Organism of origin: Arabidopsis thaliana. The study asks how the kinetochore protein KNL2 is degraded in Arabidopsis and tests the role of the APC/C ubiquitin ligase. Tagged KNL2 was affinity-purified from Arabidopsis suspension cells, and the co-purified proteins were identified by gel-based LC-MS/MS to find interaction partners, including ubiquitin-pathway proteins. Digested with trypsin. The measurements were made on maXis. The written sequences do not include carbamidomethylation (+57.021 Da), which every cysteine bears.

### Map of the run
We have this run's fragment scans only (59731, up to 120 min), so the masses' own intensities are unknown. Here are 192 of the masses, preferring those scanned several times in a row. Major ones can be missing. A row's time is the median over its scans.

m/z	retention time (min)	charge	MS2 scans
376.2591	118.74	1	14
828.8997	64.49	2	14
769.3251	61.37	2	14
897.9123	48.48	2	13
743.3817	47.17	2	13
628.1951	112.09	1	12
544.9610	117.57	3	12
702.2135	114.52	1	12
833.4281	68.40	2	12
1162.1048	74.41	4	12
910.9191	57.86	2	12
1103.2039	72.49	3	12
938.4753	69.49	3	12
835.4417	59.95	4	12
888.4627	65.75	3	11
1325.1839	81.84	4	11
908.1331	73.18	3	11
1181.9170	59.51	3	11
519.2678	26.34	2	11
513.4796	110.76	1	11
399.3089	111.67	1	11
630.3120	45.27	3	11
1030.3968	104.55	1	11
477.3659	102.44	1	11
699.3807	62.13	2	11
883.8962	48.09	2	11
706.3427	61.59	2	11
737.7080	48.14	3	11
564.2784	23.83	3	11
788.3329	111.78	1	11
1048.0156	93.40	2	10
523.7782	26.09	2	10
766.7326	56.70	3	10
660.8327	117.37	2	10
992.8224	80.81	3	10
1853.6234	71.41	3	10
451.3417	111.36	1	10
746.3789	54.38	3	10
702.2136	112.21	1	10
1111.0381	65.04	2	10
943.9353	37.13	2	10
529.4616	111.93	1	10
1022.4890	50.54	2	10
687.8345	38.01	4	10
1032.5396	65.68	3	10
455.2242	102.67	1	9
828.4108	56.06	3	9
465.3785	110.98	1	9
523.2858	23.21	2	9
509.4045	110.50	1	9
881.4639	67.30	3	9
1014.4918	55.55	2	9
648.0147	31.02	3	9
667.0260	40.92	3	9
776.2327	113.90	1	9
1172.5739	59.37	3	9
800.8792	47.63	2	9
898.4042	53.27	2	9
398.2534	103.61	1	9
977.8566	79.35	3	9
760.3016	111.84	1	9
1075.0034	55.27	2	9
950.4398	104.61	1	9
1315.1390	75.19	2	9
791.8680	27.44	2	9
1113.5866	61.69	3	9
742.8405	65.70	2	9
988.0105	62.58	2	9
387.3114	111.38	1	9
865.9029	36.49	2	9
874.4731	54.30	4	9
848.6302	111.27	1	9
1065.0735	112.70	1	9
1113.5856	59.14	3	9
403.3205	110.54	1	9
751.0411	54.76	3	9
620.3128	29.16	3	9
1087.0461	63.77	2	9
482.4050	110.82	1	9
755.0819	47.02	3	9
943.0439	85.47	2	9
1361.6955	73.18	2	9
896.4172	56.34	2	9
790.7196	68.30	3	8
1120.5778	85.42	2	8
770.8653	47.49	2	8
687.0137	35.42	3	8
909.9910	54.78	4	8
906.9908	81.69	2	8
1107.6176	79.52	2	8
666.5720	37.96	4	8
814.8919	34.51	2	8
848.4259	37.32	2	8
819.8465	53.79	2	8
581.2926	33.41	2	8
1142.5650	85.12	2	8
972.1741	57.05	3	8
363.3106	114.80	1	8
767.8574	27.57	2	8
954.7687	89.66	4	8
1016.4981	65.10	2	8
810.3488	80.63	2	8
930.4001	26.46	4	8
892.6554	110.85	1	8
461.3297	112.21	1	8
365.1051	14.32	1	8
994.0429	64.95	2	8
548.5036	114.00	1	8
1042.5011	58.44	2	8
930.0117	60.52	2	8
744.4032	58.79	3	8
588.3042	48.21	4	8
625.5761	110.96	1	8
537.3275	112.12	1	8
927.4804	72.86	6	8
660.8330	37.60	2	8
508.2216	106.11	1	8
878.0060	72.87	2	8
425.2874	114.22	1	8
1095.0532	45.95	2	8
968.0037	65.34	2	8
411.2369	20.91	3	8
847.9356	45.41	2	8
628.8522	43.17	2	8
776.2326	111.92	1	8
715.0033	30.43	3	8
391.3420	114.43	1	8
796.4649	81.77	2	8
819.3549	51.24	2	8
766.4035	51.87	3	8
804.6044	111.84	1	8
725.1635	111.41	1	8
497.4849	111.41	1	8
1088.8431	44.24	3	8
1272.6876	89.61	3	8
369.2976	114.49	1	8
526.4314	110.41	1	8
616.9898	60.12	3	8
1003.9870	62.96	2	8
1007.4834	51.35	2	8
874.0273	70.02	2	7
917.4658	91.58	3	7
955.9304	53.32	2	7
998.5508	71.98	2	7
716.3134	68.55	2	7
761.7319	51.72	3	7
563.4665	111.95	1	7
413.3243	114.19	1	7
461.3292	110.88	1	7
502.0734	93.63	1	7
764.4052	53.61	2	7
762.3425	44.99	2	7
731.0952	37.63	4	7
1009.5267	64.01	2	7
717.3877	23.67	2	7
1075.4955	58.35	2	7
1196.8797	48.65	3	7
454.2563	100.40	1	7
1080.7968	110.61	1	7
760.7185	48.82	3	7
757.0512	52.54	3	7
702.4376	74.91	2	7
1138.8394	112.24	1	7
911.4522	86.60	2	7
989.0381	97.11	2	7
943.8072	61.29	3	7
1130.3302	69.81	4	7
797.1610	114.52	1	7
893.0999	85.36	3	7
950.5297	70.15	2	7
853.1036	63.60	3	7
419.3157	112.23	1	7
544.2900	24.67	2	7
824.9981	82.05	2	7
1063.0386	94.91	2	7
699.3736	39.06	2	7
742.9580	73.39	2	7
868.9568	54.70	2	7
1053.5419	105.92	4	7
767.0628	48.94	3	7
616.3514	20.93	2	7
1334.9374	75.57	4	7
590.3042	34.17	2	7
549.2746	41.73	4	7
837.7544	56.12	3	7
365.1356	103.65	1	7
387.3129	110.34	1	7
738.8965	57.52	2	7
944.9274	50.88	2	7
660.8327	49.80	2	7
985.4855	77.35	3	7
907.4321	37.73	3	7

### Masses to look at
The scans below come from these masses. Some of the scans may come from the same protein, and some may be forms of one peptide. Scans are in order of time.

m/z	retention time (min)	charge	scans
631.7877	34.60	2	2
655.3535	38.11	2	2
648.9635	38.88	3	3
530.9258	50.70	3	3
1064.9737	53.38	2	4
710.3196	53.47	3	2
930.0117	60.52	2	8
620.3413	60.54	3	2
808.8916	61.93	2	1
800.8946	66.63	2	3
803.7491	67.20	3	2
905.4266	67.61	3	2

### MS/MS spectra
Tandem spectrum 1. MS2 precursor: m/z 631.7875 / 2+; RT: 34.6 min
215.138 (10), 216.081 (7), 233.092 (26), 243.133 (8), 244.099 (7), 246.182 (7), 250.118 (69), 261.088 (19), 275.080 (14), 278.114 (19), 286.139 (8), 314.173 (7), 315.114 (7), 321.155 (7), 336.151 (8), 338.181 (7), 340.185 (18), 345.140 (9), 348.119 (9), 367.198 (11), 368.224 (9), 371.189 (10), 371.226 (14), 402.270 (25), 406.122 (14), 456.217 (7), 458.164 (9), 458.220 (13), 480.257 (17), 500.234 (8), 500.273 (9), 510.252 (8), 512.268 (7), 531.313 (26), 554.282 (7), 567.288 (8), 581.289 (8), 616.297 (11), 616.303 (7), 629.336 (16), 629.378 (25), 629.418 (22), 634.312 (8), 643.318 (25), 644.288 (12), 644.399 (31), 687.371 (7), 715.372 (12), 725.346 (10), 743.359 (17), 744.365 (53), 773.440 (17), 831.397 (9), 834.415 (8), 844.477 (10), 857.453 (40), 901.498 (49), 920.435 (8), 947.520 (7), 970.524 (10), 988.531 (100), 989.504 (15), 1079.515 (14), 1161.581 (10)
Top candidate: NCMITYAAYR (high, 99%)
From: Cycloartenol synthase (CAS1, P38605)
Ions assigned:
338.18  y2
480.26  y4
643.32  y5
744.37  y6
857.45  y7
275.08  b2
406.12  b3
321.16  y2-17

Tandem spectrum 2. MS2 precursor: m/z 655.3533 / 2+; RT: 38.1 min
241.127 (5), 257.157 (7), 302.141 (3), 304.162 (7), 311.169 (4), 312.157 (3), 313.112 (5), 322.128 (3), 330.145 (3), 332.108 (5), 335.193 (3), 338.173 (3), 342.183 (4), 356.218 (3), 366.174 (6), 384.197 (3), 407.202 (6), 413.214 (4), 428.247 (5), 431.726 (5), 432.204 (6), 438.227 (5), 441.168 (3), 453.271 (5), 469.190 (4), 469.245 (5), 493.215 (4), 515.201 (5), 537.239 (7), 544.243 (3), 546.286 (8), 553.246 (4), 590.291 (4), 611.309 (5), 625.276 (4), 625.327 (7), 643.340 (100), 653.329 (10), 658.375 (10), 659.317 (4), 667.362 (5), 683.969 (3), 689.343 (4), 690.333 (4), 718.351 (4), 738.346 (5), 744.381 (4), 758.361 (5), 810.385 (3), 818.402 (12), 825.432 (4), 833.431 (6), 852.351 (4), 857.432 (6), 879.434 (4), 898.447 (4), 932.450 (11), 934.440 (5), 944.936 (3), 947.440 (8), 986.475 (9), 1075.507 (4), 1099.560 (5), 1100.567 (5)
Top candidate: no reliable match

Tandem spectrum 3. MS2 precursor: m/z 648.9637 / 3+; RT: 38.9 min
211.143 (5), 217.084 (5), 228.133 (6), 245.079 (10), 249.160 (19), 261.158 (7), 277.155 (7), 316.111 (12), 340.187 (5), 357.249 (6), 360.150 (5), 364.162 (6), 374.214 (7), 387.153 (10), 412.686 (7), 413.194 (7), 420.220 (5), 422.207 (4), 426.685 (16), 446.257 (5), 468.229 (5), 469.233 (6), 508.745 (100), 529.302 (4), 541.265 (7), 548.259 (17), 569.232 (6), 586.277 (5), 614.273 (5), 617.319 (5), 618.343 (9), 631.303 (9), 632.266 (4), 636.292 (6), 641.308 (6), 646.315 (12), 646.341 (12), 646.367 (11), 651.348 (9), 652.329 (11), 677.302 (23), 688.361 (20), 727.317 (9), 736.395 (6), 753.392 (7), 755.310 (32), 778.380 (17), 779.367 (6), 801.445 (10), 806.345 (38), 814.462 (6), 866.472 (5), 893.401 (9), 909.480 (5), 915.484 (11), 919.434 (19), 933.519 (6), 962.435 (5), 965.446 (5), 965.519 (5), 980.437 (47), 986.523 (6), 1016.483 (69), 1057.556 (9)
Top candidate: STADHGWPISDCTAEGLK (fairly high, 90%)
From: Cycloartenol synthase (CAS1, P38605)
Ions assigned:
446.26  y4
618.34  y6
778.38  y7
893.40  y8
980.44  y9
569.23  b6
755.31  b7
426.69  b8^2
965.45  b9
962.44  y9-18
727.32  a7

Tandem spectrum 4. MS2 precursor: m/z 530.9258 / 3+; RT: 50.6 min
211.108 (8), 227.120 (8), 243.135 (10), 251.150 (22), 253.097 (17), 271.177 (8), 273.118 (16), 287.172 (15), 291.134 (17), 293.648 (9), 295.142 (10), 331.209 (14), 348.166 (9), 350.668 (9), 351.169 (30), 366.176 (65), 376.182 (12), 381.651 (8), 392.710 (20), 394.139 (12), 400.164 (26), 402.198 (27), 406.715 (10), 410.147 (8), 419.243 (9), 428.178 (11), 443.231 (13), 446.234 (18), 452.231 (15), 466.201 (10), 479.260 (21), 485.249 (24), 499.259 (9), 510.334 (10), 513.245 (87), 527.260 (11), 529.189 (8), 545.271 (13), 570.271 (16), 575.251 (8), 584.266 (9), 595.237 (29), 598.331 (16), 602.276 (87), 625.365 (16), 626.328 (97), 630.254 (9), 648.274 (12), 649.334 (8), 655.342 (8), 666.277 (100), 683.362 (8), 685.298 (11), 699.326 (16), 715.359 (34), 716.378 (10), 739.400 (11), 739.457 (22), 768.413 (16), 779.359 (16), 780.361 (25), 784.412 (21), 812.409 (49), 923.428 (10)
Top candidate: IHDFLWLAEDGM(ox)K (high, 99%)
From: Cycloartenol synthase (CAS1, P38605)
Ions assigned:
351.17  y3
466.20  y4
595.24  y5
666.28  y6
779.36  y7
251.15  b2
366.18  b3
513.25  b4
626.33  b5
812.41  b6
287.17  y3-64
402.20  y4-64
602.28  y6-64
715.36  y7-64
348.17  b3-18
485.25  a4
598.33  a5
784.41  a6
400.16  HDF internal

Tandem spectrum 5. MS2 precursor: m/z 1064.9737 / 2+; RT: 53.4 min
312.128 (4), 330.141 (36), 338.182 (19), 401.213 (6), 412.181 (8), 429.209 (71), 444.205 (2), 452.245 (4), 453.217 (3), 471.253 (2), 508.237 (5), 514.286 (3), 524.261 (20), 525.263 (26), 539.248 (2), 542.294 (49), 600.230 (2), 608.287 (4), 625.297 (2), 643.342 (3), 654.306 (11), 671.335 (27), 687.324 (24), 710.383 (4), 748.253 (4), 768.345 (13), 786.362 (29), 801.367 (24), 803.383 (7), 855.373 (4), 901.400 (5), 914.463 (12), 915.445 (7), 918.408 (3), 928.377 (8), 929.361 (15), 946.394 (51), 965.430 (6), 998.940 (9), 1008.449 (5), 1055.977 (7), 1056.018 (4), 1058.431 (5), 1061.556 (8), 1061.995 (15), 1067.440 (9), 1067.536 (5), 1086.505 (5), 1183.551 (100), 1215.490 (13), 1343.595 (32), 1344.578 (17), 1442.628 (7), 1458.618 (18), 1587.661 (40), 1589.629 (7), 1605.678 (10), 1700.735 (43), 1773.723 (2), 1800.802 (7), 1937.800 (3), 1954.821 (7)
Top candidate: NSQVLEDCPGDLNYWYR (high, 99%)
From: Cycloartenol synthase (CAS1, P38605)
Ions assigned:
338.18  y2
524.26  y3
687.32  y4
801.37  y5
914.46  y6
1086.51  y8
1183.55  y9
1343.60  y10
1458.62  y11
1587.66  y12
1700.74  y13
330.14  b3
429.21  b4
542.29  b5
671.34  b6
786.36  b7
946.39  b8
1215.49  b11
1442.63  b13
1605.68  b14
1954.82  b16
998.94  y16-18^2
312.13  b3-18
412.18  b4-17
525.26  b5-17
654.31  b6-17
768.35  b7-18
928.38  b8-18
929.36  b8-17
1937.80  b16-17
401.21  a4
643.34  a6
1055.98  parent-18^2

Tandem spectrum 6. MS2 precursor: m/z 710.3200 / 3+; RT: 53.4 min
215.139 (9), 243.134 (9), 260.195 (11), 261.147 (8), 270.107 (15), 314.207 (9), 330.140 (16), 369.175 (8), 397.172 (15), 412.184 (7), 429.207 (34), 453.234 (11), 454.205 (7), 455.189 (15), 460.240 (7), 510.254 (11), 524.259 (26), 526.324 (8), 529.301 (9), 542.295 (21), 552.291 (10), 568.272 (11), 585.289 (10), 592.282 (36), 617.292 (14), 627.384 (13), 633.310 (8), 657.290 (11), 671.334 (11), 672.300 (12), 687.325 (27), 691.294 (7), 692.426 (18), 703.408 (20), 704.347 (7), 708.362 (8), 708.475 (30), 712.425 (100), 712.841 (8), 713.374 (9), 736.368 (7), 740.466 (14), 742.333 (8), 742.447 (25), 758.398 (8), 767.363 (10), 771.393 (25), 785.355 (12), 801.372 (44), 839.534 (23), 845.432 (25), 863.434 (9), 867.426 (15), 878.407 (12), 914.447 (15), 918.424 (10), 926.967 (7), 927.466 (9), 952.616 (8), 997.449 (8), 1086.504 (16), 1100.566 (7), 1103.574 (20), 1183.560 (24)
Same neutral mass as scan 5, in a different charge state and at about the same time. The peaks in common include that scan's b5, b6, y3, y4, y5, y6, y8 and y9.
Top candidate: NSQVLEDCPGDLNYWYR (high, 99%)
From: Cycloartenol synthase (CAS1, P38605)
Ions assigned:
524.26  y3
687.33  y4
801.37  y5
914.45  y6
1086.50  y8
1183.56  y9
592.28  y9^2
672.30  y10^2
330.14  b3
429.21  b4
542.30  b5
671.33  b6
412.18  b4-17
270.11  PGD internal

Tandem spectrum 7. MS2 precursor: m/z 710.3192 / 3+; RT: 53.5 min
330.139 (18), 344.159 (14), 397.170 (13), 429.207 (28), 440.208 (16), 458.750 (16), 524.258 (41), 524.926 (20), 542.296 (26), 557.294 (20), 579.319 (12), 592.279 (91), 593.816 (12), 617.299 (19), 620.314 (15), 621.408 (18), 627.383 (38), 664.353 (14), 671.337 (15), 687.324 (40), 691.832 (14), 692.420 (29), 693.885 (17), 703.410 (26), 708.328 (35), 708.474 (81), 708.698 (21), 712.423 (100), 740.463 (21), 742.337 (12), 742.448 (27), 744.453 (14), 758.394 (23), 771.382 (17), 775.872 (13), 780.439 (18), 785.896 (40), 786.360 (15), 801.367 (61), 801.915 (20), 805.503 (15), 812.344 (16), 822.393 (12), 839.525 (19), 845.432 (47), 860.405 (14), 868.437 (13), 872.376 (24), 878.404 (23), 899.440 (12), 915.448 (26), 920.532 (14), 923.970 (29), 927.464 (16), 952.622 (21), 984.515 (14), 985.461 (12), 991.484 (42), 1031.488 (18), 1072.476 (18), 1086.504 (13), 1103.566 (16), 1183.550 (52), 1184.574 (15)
Same precursor as scan 6 and at about the same time. The peaks in common include that scan's b5, b6, y3, y4, y5, y8, y9 and y9^2.
Top candidate: NSQVLEDCPGDLNYWYR (high, 99%)
From: Cycloartenol synthase (CAS1, P38605)
Ions assigned:
524.26  y3
687.32  y4
801.37  y5
1086.50  y8
1183.55  y9
592.28  y9^2
330.14  b3
429.21  b4
542.30  b5
671.34  b6
786.36  b7

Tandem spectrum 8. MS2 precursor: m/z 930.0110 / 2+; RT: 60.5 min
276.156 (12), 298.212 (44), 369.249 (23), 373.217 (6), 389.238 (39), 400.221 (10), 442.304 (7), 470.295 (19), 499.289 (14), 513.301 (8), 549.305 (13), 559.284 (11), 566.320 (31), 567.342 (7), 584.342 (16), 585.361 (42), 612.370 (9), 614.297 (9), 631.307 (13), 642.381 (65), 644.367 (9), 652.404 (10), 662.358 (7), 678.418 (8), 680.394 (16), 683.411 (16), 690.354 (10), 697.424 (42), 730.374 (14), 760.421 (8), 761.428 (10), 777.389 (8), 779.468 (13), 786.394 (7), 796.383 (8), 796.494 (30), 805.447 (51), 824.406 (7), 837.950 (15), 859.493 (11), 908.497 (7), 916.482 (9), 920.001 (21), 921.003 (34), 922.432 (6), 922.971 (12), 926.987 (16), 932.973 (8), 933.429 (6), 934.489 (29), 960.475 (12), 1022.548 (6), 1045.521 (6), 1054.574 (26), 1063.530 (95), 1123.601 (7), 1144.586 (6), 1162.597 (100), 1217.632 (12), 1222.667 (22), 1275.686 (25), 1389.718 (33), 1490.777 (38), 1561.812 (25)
Top candidate: AILATNLVEEYGPVLEK (high, 99%)
From: Cycloartenol synthase (CAS1, P38605)
Ions assigned:
276.16  y2
389.24  y3
585.36  y5
642.38  y6
805.45  y7
934.49  y8
1063.53  y9
1162.60  y10
1275.69  y11
1389.72  y12
1490.78  y13
1561.81  y14
837.95  y15^2
298.21  b3
369.25  b4
470.30  b5
584.34  b6
697.42  b7
796.49  b8
1054.57  b10
1217.63  b11
567.34  y5-18
916.48  y8-18
1045.52  y9-18
1144.59  y10-18
566.32  b6-18
680.39  b7-17
779.47  b8-17
908.50  b9-17
442.30  a5
921.00  parent-18^2
400.22  LATN internal

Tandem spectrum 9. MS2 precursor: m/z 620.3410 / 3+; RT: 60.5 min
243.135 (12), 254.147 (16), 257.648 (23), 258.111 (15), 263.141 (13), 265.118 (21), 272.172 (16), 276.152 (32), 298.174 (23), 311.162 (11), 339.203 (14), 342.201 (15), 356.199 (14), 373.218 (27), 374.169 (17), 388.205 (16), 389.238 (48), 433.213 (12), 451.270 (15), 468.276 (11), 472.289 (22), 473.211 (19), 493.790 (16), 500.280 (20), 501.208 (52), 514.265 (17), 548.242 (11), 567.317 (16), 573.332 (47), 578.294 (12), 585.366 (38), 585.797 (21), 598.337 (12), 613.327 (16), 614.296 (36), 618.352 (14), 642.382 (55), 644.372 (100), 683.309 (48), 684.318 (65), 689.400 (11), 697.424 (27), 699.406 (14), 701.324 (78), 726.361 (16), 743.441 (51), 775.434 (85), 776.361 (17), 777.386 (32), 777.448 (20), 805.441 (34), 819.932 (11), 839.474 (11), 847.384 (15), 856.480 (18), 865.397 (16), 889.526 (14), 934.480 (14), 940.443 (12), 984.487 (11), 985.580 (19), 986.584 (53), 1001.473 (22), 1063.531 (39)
The same neutral mass as scan 8, at another charge and at about the same time. Shared peaks include that scan's b7, y2, y3, y5, y6, y7, y8 and y9.
Top candidate: AILATNLVEEYGPVLEK (high, 99%)
From: Cycloartenol synthase (CAS1, P38605)
Ions assigned:
276.15  y2
389.24  y3
585.37  y5
642.38  y6
805.44  y7
934.48  y8
1063.53  y9
697.42  b7
567.32  b6-17

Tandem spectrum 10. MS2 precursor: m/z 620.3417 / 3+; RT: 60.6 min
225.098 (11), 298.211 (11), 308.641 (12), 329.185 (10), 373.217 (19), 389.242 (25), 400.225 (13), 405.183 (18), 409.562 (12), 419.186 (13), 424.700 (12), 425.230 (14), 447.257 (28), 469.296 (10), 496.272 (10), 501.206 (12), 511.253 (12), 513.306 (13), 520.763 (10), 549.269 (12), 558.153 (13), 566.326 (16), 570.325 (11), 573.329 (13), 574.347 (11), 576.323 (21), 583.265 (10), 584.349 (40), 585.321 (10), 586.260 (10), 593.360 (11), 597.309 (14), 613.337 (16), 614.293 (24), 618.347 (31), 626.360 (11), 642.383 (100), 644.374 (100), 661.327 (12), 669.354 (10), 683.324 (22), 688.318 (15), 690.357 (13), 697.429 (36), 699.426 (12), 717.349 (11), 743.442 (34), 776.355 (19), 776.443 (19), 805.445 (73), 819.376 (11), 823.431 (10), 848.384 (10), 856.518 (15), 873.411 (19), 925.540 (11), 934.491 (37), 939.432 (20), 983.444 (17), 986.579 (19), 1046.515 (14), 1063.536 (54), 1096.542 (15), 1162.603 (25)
The same precursor as scan 9 and at about the same time. Recurring here: scan 9's b7, y3, y6, y7, y8 and y9.
Top candidate: AILATNLVEEYGPVLEK (high, 99%)
From: Cycloartenol synthase (CAS1, P38605)
Ions assigned:
389.24  y3
642.38  y6
805.45  y7
934.49  y8
1063.54  y9
1162.60  y10
298.21  b3
584.35  b6
697.43  b7
925.54  b9
1046.52  y9-17
566.33  b6-18
329.19  TNL internal

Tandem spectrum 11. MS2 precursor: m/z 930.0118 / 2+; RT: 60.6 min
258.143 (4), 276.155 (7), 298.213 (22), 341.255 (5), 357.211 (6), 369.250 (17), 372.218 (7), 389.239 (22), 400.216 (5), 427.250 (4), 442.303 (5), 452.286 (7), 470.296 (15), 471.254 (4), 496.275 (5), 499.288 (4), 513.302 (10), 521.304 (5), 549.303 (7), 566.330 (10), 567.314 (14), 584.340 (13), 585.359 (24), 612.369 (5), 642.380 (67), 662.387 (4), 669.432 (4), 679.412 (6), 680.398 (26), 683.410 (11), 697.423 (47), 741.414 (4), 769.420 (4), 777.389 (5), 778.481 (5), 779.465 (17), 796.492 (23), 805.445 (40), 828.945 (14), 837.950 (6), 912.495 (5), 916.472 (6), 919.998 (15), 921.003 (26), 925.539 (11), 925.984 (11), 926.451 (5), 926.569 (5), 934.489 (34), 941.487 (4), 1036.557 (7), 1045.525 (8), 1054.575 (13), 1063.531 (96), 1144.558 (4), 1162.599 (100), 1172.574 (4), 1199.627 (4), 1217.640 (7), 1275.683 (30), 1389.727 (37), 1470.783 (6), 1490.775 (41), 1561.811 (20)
The same precursor as scan 8 and at about the same time. Shared peaks include that scan's y8, y9, y10, y11, y12, y13, y14 and y15^2.
Top candidate: AILATNLVEEYGPVLEK (high, 99%)
From: Cycloartenol synthase (CAS1, P38605)
Ions assigned:
276.16  y2
389.24  y3
585.36  y5
642.38  y6
805.45  y7
934.49  y8
1063.53  y9
1162.60  y10
1275.68  y11
1389.73  y12
1490.78  y13
1561.81  y14
837.95  y15^2
298.21  b3
369.25  b4
470.30  b5
584.34  b6
697.42  b7
796.49  b8
925.54  b9
1054.58  b10
1217.64  b11
1470.78  b14
258.14  y2-18
916.47  y8-18
1045.53  y9-18
828.95  y15-18^2
452.29  b5-18
566.33  b6-18
567.31  b6-17
679.41  b7-18
680.40  b7-17
778.48  b8-18
779.47  b8-17
1199.63  b11-18
341.26  a4
442.30  a5
669.43  a7
921.00  parent-18^2
400.22  LATN internal

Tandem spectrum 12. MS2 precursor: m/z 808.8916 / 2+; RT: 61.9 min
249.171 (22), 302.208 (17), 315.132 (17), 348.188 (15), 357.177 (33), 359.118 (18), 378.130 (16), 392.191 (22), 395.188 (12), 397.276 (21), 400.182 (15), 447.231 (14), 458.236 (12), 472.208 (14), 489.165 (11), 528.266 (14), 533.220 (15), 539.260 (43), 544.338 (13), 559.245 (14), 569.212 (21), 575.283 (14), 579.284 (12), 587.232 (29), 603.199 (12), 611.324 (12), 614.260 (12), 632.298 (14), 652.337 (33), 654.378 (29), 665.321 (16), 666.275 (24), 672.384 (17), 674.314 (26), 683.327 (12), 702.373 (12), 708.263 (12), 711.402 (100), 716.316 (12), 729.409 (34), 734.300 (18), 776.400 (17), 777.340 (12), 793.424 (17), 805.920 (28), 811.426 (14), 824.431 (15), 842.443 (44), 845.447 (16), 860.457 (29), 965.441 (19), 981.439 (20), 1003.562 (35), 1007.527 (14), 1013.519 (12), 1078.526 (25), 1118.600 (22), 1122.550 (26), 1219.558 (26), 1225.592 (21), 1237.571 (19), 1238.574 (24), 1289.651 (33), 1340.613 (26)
Top candidate: (+26)-IHDFLWLAEDGM(ox)K (low, 40%)
From: Cycloartenol synthase (CAS1, P38605), if the peptide is right
Ions assigned:
666.28  y6
965.44  y8
1078.53  y9
1225.59  y10
1340.61  y11
392.19  b3
539.26  b4
652.34  b5
249.17  a2

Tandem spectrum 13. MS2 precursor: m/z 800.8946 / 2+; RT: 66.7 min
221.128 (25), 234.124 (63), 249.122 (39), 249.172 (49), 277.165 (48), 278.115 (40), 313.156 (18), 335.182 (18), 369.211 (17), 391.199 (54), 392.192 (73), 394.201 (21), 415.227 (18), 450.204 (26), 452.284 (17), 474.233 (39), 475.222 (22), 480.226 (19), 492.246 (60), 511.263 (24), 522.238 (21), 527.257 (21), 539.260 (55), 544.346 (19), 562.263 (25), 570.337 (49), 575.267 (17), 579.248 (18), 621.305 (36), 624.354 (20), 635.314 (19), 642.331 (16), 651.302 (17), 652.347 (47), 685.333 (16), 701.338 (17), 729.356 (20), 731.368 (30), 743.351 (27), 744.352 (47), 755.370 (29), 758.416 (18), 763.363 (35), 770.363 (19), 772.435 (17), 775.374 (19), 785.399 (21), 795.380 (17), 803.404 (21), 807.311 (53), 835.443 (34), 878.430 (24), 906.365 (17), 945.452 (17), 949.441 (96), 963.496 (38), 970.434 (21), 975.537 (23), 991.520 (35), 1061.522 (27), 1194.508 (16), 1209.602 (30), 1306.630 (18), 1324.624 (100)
Top candidate: (+26)-IHDFLWLAEDGMK (low, 55%)
From: Cycloartenol synthase (CAS1, P38605), if the peptide is right
Ions assigned:
450.20  y4
579.25  y5
763.36  y7
949.44  y8
475.22  y8^2
1209.60  y10
1324.62  y11
277.17  b2
392.19  b3
539.26  b4
652.35  b5
1306.63  y11-18
249.17  a2
511.26  a4
562.26  DFLW internal

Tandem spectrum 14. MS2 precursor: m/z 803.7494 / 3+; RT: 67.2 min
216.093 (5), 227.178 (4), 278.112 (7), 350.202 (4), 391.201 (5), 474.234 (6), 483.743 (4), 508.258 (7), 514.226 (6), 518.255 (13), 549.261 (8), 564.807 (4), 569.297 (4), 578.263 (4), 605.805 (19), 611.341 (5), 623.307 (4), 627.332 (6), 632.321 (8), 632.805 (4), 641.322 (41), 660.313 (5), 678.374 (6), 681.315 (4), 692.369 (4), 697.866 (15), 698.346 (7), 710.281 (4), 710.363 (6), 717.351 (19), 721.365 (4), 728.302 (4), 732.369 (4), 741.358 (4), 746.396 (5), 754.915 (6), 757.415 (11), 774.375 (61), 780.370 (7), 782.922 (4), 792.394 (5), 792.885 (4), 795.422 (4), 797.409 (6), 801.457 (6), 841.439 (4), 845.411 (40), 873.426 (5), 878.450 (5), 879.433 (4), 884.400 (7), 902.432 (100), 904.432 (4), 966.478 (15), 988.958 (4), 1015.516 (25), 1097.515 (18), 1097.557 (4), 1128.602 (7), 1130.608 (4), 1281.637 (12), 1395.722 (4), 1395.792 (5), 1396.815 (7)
Top candidate: SHVVNTAWAMLALIGAGQAEVDR (fairly high, 90%)
From: Cycloartenol synthase (CAS1, P38605)
Ions assigned:
518.26  y4
717.35  y6
774.38  y7
845.41  y8
902.43  y9
1015.52  y10
508.26  y10^2
1128.60  y11
564.81  y11^2
966.48  b9
483.74  b9^2
1097.52  b10
549.26  b10^2
605.81  b11^2
1281.64  b12
641.32  b12^2
697.87  b13^2
782.92  b15^2
632.32  b12-18^2
632.81  b12-17^2

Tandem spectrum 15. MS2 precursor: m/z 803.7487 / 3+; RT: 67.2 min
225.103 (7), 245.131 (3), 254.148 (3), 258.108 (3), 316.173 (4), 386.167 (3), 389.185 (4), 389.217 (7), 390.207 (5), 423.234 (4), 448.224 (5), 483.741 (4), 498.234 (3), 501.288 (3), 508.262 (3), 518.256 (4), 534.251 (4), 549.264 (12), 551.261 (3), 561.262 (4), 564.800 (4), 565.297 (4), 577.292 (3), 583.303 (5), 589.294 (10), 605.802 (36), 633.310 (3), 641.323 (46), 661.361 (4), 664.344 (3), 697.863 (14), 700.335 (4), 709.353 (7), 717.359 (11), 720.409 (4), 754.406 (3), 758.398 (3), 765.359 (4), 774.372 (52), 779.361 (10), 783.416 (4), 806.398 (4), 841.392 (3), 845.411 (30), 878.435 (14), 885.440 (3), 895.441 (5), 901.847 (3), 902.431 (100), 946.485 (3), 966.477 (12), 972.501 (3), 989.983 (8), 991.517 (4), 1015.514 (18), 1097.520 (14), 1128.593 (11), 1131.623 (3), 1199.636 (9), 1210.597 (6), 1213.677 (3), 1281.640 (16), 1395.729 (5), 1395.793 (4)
The same precursor as scan 14 and at about the same time. The peaks in common include that scan's y6, y7, y8, y9, y10, y10^2, y11 and y11^2.
Top candidate: SHVVNTAWAMLALIGAGQAEVDR (high, 99%)
From: Cycloartenol synthase (CAS1, P38605)
Ions assigned:
389.22  y3
518.26  y4
589.29  y5
717.36  y6
774.37  y7
845.41  y8
902.43  y9
1015.51  y10
508.26  y10^2
1128.59  y11
564.80  y11^2
1199.64  y12
423.23  b4
709.35  b7
895.44  b8
448.22  b8^2
966.48  b9
483.74  b9^2
1097.52  b10
549.26  b10^2
1210.60  b11
605.80  b11^2
1281.64  b12
641.32  b12^2
697.86  b13^2
754.41  b14^2
946.49  b19^2
245.13  ML internal
386.17  GQAE internal
565.30  y11^2 isotope

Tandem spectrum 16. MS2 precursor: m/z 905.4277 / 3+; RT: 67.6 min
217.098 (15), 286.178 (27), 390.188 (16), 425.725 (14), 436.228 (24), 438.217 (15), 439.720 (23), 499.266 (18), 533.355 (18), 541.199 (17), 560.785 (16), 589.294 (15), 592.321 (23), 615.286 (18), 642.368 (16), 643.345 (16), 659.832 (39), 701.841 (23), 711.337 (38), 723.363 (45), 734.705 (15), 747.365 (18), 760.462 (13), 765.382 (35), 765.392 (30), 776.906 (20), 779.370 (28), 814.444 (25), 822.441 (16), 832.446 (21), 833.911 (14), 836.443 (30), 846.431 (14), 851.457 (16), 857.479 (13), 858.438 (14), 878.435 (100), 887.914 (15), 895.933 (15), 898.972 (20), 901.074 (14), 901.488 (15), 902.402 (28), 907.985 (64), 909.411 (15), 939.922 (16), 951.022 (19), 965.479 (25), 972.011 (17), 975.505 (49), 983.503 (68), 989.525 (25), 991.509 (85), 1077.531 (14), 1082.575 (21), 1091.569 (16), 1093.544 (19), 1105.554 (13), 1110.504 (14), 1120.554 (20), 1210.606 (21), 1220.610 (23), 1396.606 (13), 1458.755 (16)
Top candidate: YLINAQMENGDFPQQEIMGVFNR (fairly high, 90%)
From: Cycloartenol synthase (CAS1, P38605)
Ions assigned:
436.23  y3
592.32  y5
723.36  y6
836.44  y7
965.48  y8
1093.54  y9
659.83  y11^2
1396.61  b12

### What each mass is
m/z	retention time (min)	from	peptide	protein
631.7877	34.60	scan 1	NCMITYAAYR	CAS1
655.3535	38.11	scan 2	not assigned	-
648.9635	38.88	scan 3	STADHGWPISDCTAEGLK	CAS1
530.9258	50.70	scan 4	IHDFLWLAEDGM(ox)K	CAS1
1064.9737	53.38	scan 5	NSQVLEDCPGDLNYWYR	CAS1
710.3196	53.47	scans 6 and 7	NSQVLEDCPGDLNYWYR	CAS1
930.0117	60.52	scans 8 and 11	AILATNLVEEYGPVLEK	CAS1
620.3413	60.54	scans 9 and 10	AILATNLVEEYGPVLEK	CAS1
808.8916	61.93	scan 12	(+26)-IHDFLWLAEDGM(ox)K (only a guess)	CAS1, if the peptide is right
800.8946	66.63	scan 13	(+26)-IHDFLWLAEDGMK (uncertain)	CAS1, if the peptide is right
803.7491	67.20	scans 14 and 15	SHVVNTAWAMLALIGAGQAEVDR	CAS1
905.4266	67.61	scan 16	YLINAQMENGDFPQQEIMGVFNR	CAS1

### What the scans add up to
- Scans 1, 3, 4, 5, 6, 7, 8, 9, 10, 11, 14, 15 and 16: 7 peptides of Cycloartenol synthase (CAS1, P38605). These scans cover residues 394-406, 424-440, 447-463, 473-490, 675-697 and 706-738 of its 759 residues. Scans 12 and 13 may belong here too.